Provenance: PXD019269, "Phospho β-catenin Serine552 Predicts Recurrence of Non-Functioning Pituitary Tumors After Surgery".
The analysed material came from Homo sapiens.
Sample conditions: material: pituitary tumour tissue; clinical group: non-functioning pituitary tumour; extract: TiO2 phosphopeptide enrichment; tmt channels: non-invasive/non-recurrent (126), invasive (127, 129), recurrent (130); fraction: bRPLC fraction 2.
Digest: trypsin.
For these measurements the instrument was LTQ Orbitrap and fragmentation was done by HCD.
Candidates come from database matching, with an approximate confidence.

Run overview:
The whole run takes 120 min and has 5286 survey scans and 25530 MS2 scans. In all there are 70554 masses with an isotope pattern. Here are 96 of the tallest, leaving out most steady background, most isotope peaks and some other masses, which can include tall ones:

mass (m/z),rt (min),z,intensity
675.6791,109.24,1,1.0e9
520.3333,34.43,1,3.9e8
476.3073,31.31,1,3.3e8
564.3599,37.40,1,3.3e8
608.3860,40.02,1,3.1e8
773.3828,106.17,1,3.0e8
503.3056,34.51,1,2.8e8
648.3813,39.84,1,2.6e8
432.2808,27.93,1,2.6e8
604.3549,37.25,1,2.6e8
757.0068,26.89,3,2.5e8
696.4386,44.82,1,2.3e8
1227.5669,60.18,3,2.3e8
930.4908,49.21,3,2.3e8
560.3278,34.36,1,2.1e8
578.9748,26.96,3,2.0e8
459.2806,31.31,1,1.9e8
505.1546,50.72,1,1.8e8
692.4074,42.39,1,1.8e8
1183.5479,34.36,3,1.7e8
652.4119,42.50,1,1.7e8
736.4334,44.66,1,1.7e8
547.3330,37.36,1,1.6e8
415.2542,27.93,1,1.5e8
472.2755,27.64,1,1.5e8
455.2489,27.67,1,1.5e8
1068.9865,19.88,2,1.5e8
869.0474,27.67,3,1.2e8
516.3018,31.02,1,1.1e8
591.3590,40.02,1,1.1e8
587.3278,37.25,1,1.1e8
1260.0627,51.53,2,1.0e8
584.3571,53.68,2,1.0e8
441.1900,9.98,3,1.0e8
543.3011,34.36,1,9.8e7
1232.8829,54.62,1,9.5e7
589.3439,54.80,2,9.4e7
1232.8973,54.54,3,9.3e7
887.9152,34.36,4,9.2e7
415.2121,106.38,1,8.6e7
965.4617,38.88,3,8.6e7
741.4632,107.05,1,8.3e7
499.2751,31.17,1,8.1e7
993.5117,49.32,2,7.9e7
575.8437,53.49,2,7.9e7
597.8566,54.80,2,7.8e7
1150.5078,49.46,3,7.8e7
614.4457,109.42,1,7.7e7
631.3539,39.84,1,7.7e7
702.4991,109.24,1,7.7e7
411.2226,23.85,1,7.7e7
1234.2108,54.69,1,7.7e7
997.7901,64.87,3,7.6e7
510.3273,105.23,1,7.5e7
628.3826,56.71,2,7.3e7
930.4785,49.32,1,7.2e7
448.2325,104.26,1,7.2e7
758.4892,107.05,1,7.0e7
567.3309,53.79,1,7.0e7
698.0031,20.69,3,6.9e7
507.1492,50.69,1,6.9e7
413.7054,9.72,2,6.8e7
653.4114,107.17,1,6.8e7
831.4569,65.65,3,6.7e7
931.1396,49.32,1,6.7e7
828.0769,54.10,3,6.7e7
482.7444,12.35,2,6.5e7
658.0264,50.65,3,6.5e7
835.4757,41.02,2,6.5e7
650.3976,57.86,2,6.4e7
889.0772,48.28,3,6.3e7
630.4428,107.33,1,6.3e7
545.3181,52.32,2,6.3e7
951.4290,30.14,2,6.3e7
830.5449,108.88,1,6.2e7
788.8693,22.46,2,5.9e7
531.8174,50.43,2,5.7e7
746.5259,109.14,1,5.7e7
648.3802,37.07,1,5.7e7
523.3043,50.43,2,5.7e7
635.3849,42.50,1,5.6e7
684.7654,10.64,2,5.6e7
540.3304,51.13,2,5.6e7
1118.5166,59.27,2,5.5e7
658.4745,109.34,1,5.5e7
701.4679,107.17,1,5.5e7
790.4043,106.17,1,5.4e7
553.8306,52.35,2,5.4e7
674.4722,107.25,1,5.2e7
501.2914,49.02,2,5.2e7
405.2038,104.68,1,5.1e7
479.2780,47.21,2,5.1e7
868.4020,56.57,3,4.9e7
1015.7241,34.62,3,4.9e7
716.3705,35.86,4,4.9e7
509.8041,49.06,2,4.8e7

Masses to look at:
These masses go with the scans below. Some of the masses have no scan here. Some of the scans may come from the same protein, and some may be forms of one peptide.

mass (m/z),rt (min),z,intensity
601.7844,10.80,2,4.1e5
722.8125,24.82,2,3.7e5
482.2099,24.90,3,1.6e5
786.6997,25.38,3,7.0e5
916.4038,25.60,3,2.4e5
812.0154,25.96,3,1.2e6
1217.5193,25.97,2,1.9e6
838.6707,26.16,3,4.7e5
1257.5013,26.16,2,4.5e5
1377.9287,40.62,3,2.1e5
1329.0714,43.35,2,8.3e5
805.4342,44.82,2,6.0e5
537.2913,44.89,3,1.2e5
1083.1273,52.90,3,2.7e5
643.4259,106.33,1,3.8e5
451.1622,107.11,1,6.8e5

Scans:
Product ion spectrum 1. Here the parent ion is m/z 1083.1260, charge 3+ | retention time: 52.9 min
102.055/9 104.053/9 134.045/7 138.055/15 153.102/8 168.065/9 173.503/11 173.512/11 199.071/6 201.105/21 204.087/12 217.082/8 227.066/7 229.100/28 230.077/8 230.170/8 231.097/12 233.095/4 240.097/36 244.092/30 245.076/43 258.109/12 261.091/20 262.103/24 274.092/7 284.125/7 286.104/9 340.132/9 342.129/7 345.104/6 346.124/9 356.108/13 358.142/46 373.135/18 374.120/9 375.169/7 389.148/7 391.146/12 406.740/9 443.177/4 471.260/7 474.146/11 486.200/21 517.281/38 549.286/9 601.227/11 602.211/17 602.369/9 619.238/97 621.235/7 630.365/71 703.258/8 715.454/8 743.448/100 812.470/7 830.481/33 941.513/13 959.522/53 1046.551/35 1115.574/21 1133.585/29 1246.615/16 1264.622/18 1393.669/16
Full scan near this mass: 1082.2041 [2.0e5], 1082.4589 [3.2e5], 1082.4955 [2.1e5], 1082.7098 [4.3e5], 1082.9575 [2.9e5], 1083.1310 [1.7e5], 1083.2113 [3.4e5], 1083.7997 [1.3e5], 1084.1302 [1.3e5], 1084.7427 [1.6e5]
First choice: (tmt)-TGEILSESSM(ox)ENDDEATEVTDEPMEQD selected as M+1, 0.80 or (tmt)-TGEILSESSMENDDEATEVTDEP(ox)MEQD selected as M+1, 0.05 or (tmt)-TGEILSESSMENDDEATEVTDEPM(ox)EQD selected as M+1, 0.05
Assigned peaks under the best match: 102.055 immonium E, 104.053 immonium M, 134.045 y1, 199.071 SE-H2O internal, 201.105 PM-CO internal, 217.082 SE internal, 229.100 PM internal, 230.077 ND internal, 230.170 tag ion, 231.097 TE internal, 233.095 ME-CO internal, 240.097 EQ-H2O internal, 244.092 y2-H2O, 245.076 y2-NH3, 258.109 EQ internal, 261.091 ME internal, 262.103 y2, 340.132 EPM-H2O internal, 342.129 DEP internal, 345.104 NDD internal, 346.124 TDE internal, 358.142 EPM internal, 373.135 y3-H2O, 374.120 y3-NH3, 389.148 MEQ internal, 391.146 y3, 443.177 TDEP internal, 474.146 ENDD internal, 486.200 PMEQ internal, 517.281 b3, 601.227 y5-H2O, 602.211 y5-NH3, 602.369 a4, 619.238 y5, 630.365 b4, 715.454 a5, 743.448 b5, 812.470 b6-H2O, 830.481 b6, 941.513 b7-H2O, 959.522 b7, 1046.551 b8, 1115.574 b9-H2O, 1133.585 b9

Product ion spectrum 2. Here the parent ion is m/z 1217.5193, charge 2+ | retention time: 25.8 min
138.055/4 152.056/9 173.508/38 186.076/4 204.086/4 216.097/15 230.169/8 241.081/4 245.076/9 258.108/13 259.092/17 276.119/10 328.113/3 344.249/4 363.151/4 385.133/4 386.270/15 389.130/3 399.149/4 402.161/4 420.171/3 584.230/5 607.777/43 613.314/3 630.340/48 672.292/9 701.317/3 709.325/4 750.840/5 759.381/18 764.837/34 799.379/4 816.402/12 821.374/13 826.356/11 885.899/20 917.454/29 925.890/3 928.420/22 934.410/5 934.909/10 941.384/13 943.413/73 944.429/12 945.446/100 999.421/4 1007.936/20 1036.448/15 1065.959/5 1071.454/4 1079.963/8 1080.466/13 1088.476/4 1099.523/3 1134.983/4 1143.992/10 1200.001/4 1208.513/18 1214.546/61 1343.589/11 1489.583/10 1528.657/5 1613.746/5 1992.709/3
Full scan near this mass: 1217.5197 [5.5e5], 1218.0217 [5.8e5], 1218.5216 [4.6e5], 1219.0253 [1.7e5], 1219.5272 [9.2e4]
First choice: (tmt)-REDEGEPGDEGQLEDEGSQE, 0.99
Assigned peaks: 216.097 SQ internal, 230.169 tag ion, 245.076 ED internal, 258.108 y2-H2O, 259.092 y2-NH3, 276.119 y2, 363.151 y3, 386.270 b1, 389.130 DEGS internal, 399.149 EPGD internal, 402.161 y4-H2O, 420.171 y4, 584.230 PGDEGQ internal, 613.314 b3-NH3, 630.340 b3, 672.292 b10 2+, 759.381 b4, 764.837 b12 2+, 799.379 b5-NH3, 816.402 b5, 821.374 b13 2+, 885.899 b14 2+, 917.454 a6, 928.420 b6-NH3, 934.410 b15-H2O 2+, 934.909 b15-NH3 2+, 943.413 b15 2+, 945.446 b6, 999.421 b16-NH3 2+, 1007.936 b16 2+, 1036.448 b17 2+, 1071.454 b18-NH3 2+, 1079.963 b18 2+, 1080.466 b18 2+ iso1, 1099.523 b8, 1134.983 b19-H2O 2+, 1143.992 b19 2+, 1208.513 p-H2O 2+, 1214.546 b9, 1343.589 b10, 1489.583 y14, 1528.657 b12

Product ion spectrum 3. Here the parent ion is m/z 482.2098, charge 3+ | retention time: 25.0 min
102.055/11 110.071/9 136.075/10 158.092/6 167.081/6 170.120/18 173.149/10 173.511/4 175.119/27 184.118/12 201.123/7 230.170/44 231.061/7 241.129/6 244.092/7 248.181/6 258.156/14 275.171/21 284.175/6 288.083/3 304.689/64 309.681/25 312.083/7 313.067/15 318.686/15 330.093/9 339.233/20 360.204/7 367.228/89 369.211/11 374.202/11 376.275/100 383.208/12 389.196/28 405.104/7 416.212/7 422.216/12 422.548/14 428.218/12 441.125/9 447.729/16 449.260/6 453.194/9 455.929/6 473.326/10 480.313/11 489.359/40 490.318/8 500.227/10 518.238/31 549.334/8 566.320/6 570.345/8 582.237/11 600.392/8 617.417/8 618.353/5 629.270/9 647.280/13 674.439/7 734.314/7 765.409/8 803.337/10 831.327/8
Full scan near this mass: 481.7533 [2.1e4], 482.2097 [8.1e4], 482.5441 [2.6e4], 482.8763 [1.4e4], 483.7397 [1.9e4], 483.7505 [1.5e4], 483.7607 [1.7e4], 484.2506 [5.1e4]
First choice: (tmt)-HLS(ph)SEEMM(ox)R, 0.65 or (tmt)-HLSS(ph)EEMM(ox)R, 0.20 or (tmt)-HLSS(ph)EEM(ox)MR, 0.10
Assigned peaks under the best match: 102.055 immonium E, 110.071 immonium H, 158.092 y1-NH3, 175.119 y1, 184.118 b1 2+, 230.170 tag ion, 258.156 y2-CH4SO, 275.171 b3-H3PO4 2+, 318.686 b4-H3PO4 2+, 339.233 a1, 367.228 b1, 383.208 b5-H3PO4 2+, 389.196 y3-CH4SO, 447.729 b6-H3PO4 2+, 453.194 y3, 480.313 b2, 518.238 y4-CH4SO, 549.334 b3-H3PO4, 582.237 y4, 647.280 y5-CH4SO, 734.314 y6-CH4SO, 765.409 b5-H3PO4

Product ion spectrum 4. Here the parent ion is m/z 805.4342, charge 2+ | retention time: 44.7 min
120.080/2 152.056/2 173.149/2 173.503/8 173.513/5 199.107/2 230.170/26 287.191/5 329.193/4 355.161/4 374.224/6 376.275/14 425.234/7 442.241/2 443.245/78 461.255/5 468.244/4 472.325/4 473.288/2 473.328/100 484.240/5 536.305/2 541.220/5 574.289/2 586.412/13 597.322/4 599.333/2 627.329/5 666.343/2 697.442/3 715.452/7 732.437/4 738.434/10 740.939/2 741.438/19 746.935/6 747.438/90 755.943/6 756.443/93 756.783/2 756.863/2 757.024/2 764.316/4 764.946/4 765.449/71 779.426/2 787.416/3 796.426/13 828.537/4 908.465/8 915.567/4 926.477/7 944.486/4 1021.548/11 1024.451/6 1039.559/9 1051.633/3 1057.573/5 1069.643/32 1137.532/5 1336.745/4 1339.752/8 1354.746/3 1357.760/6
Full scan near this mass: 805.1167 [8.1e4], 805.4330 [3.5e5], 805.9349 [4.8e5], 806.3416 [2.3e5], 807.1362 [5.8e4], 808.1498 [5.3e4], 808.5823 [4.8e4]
First choice: (tmt)-GSS(ph)PGSLEIPK(tmt), 0.99
Assigned peaks: 230.170 tag ion, 287.191 b1, 374.224 b2, 376.275 y1, 443.245 b3-H3PO4, 473.328 y2, 484.240 PGSLE internal, 541.220 b3, 586.412 y3, 597.322 b5-H3PO4, 697.442 y4-H2O, 715.452 y4, 756.443 p-H3PO4 2+, 764.316 b6-H2O, 796.426 p-H2O 2+, 828.537 y5, 915.567 y6, 926.477 b8-H3PO4, 1024.451 b8, 1039.559 b9-H3PO4, 1051.633 y8-H2O, 1069.643 y8, 1137.532 b9

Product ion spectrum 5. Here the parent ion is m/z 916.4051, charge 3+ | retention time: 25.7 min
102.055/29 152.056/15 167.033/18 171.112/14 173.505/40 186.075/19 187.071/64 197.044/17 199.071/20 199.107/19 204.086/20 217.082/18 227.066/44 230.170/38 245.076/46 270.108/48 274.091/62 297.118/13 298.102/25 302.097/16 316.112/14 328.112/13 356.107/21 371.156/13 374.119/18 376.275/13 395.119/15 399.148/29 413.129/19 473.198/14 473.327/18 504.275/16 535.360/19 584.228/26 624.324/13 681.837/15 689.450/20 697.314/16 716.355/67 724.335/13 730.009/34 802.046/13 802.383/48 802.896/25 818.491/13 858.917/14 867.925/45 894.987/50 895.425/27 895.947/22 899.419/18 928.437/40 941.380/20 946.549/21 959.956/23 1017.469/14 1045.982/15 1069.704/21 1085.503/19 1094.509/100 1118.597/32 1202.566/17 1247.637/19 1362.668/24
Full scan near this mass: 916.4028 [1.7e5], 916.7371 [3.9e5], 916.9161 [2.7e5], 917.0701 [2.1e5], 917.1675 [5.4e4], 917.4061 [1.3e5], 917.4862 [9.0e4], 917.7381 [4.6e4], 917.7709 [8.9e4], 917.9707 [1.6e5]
First choice: EDEGEPGDEGQLEDEGSQEK(tmt)QGR, 0.90
Assigned peaks: 102.055 a1, 217.082 a2, 227.066 b2-H2O, 230.170 tag ion, 245.076 b2, 270.108 PGD internal, 298.102 EGE-H2O internal, 302.097 DEG internal, 316.112 EGE internal, 356.107 b3-H2O, 374.119 b3, 399.148 EPGD internal, 413.129 b4-H2O, 584.228 PGDEGQ internal, 624.324 y9 2+, 681.837 y10 2+, 802.896 y12 2+, 895.425 y14 2+, 959.956 y15 2+, 1017.469 y16 2+, 1045.982 y17 2+, 1085.503 y18-H2O 2+, 1094.509 y18 2+, 1118.597 y8, 1247.637 y9, 1362.668 y10

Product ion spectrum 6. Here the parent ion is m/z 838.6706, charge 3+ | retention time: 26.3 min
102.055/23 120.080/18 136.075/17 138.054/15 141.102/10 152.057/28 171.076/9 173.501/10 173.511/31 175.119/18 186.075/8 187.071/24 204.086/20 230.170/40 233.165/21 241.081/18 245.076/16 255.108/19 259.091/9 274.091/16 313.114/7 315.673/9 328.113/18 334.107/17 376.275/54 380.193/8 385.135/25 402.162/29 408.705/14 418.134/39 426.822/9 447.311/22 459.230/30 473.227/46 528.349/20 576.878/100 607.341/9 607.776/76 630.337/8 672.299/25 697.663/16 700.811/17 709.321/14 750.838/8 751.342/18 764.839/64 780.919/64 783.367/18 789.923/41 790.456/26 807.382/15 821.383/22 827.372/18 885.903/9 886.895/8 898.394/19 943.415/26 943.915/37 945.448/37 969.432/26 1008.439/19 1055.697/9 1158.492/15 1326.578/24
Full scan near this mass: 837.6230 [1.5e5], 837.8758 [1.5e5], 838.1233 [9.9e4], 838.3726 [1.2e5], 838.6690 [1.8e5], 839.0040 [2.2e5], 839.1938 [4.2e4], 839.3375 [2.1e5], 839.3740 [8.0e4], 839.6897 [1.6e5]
Relative to scan 2, this peptide measures about 79.97 Da heavier. The peaks in common include scan 2's b3, b6, b10 2+, b12 2+, b13 2+, b14 2+ and b15 2+.
First choice: (tmt)-REDEGEPGDEGQLEDEGS(ph)QE, 0.99
Assigned peaks: 102.055 immonium E, 230.170 tag ion, 259.091 y2-NH3, 315.673 b3 2+, 380.193 b4 2+, 402.162 y4-H3PO4, 408.705 b5 2+, 473.227 b6 2+, 607.776 b9 2+, 630.337 b3, 672.299 b10 2+, 700.811 b11 2+, 764.839 b12 2+, 821.383 b13 2+, 885.903 b14 2+, 943.415 b15 2+, 943.915 b15 2+ iso1, 945.448 b6

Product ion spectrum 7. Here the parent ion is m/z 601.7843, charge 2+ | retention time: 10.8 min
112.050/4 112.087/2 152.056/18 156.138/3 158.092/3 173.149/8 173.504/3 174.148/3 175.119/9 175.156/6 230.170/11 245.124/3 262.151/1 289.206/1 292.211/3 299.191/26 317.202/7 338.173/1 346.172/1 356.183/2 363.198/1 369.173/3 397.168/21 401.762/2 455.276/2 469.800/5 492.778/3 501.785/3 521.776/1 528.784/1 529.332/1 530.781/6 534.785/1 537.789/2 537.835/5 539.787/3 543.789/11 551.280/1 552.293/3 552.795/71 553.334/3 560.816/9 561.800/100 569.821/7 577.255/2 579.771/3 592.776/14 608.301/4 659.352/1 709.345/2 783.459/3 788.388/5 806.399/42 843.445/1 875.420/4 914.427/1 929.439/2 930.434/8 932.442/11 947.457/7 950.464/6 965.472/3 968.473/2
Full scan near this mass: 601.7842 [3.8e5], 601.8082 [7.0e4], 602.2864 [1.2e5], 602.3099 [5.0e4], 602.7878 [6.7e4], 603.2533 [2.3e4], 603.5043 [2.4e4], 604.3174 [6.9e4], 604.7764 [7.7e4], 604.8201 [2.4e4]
First choice: (tmt)-S(ph)PTGSTTSR, 0.99
Assigned peaks: 112.087 immonium R-NH3, 158.092 y1-NH3, 175.119 y1, 230.170 tag ion, 245.124 y2-NH3, 262.151 y2, 346.172 y3-NH3, 363.198 y3, 369.173 a1, 397.168 b1, 551.280 y5, 552.795 p-H3PO4 2+, 577.255 b3-H2O, 592.776 p-H2O 2+, 608.301 y6, 709.345 y7, 788.388 y8-H2O, 806.399 y8, 843.445 b7-H3PO4

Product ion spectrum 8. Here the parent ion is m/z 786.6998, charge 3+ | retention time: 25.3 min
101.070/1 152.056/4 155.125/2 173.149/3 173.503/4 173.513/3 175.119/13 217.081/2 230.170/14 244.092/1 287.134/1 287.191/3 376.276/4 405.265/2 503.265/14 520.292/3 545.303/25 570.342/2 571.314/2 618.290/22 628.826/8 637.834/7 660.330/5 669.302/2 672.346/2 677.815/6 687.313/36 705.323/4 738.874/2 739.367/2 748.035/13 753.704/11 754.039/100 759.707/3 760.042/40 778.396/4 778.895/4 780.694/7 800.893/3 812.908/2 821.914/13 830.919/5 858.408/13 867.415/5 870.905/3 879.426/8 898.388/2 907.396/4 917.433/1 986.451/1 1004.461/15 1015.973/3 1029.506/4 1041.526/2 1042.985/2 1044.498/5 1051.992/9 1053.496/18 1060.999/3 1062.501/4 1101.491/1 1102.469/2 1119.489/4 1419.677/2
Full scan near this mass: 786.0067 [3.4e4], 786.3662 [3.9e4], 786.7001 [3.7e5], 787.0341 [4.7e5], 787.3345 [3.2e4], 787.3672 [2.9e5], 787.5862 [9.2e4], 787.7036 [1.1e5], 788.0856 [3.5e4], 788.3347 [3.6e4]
First choice: (tmt)-GTDDS(ph)PK(tmt)DSQEDLQER, 0.99
Assigned peaks: 101.070 immonium Q, 175.119 y1, 217.081 TD internal, 230.170 tag ion, 287.134 y2-NH3, 287.191 b1, 503.265 b3, 545.303 y4, 570.342 PK(tmt)D internal, 571.314 b7-H3PO4 2+, 618.290 b4, 628.826 b8-H3PO4 2+, 660.330 y5, 669.302 b8-NH3 2+, 672.346 b9-H3PO4 2+, 677.815 b8 2+, 687.313 b5-H3PO4, 738.874 y10 2+, 754.039 p-H3PO4 3+, 778.396 y11-H2O 2+, 778.895 y11-NH3 2+, 780.694 p-H2O 3+, 800.893 b11-H3PO4 2+, 821.914 y12-H3PO4 2+, 858.408 b12-H3PO4 2+, 870.905 y12 2+, 879.426 y13-H3PO4 2+, 898.388 b12-H2O 2+, 907.396 b12 2+, 917.433 y7, 986.451 y8-H2O, 1004.461 y8, 1102.469 y9-NH3, 1119.489 y9

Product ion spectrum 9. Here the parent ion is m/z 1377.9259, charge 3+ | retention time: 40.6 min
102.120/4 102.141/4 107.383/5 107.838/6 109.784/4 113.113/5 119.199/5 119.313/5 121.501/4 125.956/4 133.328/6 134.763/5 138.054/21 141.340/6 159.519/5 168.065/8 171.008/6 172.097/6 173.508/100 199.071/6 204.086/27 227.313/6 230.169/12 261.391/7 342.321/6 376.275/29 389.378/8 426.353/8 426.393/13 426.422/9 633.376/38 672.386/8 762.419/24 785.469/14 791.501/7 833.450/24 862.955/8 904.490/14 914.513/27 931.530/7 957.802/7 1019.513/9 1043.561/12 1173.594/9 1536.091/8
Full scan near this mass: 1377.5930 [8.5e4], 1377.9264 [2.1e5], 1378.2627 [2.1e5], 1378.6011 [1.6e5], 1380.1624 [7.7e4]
First choice: (tmt)-QGGLSLEEEEEEDANSESEGSSSEEEDDAAEQEK(tmt) selected as M+1, 0.80 or (tmt)-QGGLSLEEEEEEDAN(deam)SESEGSSSEEEDDAAEQEK(tmt), 0.10
Assigned peaks under the best match: 230.169 tag ion, 376.275 y1, 633.376 y3, 672.386 b5, 762.419 y4, 785.469 b6, 833.450 y5, 904.490 y6, 914.513 b7, 1019.513 y7, 1043.561 b8, 1536.091 y26-NH3 2+

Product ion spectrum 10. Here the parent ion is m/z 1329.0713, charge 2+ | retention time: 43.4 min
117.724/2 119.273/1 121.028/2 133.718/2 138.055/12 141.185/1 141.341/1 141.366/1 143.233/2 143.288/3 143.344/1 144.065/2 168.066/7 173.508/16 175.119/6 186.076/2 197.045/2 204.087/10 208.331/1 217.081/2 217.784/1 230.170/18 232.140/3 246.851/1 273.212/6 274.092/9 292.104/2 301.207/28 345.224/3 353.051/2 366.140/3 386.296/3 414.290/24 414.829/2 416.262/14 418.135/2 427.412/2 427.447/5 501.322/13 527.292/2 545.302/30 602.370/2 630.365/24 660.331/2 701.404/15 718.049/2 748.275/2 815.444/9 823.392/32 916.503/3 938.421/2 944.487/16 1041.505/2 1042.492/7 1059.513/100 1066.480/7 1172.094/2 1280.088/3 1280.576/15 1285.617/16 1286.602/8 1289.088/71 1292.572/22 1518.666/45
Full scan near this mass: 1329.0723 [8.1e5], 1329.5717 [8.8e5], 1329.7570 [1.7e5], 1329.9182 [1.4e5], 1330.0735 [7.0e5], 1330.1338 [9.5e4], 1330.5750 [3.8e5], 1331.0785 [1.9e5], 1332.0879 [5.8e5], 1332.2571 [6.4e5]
First choice: (tmt)-AISEANEDPEPEQDY(ph)DEALGR, 0.99
Assigned peaks: 175.119 y1, 217.081 SE internal, 230.170 tag ion, 232.140 y2, 273.212 a1, 301.207 b1, 345.224 y3, 386.296 a2, 414.290 b2, 416.262 y4, 501.322 b3, 527.292 y5-H2O, 545.302 y5, 602.370 a4, 630.365 b4, 660.331 y6, 701.404 b5, 815.444 b6, 944.487 b7, 1041.505 b8-H2O, 1042.492 b8-NH3, 1059.513 b8, 1280.088 p-H3PO4 2+, 1285.617 b10

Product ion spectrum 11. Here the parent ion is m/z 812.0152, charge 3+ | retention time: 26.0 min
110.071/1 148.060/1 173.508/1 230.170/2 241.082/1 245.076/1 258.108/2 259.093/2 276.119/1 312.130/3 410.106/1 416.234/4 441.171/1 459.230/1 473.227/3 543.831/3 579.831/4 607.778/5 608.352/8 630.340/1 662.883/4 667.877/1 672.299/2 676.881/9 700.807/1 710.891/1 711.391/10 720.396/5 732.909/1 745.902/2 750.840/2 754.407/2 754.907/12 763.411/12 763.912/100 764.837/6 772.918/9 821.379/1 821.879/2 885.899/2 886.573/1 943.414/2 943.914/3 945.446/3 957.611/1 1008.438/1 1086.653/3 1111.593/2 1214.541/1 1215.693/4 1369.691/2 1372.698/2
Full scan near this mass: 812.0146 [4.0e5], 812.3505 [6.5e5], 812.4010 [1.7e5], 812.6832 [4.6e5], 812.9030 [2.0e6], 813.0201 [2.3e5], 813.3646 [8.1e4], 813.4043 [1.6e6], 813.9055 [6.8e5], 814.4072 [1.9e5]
Same neutral mass as scan 2, in a different charge state and at about the same time. Shared peaks include scan 2's b6, b9, b10 2+, b12 2+, b13 2+, b14 2+, b15 2+ and y2.
First choice: (tmt)-REDEGEPGDEGQLEDEGSQE, 0.90
Assigned peaks: 148.060 y1, 230.170 tag ion, 258.108 y2-H2O, 259.093 y2-NH3, 276.119 y2, 473.227 b6 2+, 607.778 b9 2+, 630.340 b3, 672.299 b10 2+, 700.807 b11 2+, 764.837 b12 2+, 821.379 b13 2+, 821.879 b13 2+ iso1, 885.899 b14 2+, 943.414 b15 2+, 943.914 b15 2+ iso1, 945.446 b6, 1214.541 b9

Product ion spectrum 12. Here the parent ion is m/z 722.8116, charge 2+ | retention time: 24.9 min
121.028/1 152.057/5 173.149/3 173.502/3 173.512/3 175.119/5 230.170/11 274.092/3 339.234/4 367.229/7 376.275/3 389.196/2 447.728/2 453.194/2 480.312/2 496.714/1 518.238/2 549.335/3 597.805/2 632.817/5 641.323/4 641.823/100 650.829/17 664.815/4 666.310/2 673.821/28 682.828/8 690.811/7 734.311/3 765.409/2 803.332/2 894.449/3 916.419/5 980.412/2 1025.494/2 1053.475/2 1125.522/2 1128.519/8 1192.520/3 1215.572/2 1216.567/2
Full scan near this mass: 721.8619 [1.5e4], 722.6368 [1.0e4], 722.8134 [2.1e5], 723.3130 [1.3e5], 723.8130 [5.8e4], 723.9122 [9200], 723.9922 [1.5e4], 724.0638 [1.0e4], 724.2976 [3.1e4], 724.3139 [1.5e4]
First choice: (tmt)-HLS(ph)SEEMM(ox)R, 0.85 or (tmt)-HLS(ph)SEEM(ox)MR, 0.05
Assigned peaks under the best match: 175.119 y1, 230.170 tag ion, 339.234 a1, 367.229 b1, 389.196 y3-CH4SO, 447.728 b6-H3PO4 2+, 453.194 y3, 480.312 b2, 496.714 b6 2+, 518.238 y4-CH4SO, 549.335 b3-H3PO4, 673.821 p-H3PO4 2+, 690.811 p-CH4SO 2+, 734.311 y6-CH4SO, 765.409 b5-H3PO4, 894.449 b6-H3PO4, 980.412 y8-H3PO4, 1025.494 b7-H3PO4

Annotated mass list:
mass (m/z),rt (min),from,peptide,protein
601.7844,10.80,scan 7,(tmt)-S(ph)PTGSTTSR,CLASP1 (or a close relative)
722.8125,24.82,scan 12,(tmt)-HLS(ph)SEEMM(ox)R (site uncertain),TCEAL3 (or a close relative)
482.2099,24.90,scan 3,(tmt)-HLS(ph)SEEMM(ox)R (site uncertain),TCEAL3 (or a close relative)
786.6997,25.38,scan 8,(tmt)-GTDDS(ph)PK(tmt)DSQEDLQER,TCEAL3 (or a close relative)
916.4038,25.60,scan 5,EDEGEPGDEGQLEDEGSQEK(tmt)QGR,TCEAL3
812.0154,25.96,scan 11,(tmt)-REDEGEPGDEGQLEDEGSQE,TCEAL3
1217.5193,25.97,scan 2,(tmt)-REDEGEPGDEGQLEDEGSQE,TCEAL3
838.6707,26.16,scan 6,(tmt)-REDEGEPGDEGQLEDEGS(ph)QE,TCEAL3
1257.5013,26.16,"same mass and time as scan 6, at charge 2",(tmt)-REDEGEPGDEGQLEDEGS(ph)QE,TCEAL3
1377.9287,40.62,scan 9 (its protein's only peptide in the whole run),(tmt)-QGGLSLEEEEEEDANSESEGSSSEEEDDAAEQEK(tmt) selected as M+1 (uncertain),CFDP1 (rests on one peptide)
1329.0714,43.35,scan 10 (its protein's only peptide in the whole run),(tmt)-AISEANEDPEPEQDY(ph)DEALGR,POMGNT1 (rests on one peptide)
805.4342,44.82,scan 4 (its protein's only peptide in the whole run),(tmt)-GSS(ph)PGSLEIPK(tmt),RALGAPA1 (rests on one peptide)
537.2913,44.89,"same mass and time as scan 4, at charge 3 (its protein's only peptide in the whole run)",(tmt)-GSS(ph)PGSLEIPK(tmt),RALGAPA1 (rests on one peptide)
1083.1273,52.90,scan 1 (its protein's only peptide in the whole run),(tmt)-TGEILSESSM(ox)ENDDEATEVTDEPMEQD selected as M+1 (site uncertain),PPP4R2 (rests on one peptide)
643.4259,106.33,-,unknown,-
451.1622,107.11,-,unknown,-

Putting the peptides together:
- Scans 2, 3, 5, 6, 8, 11 and 12: 4 peptides of Transcription elongation factor A protein-like 3 (TCEAL3, Q969E4). These scans cover residues 48-71 and 117-141 of its 200 residues. 2 of the peptides could also come from a close relative.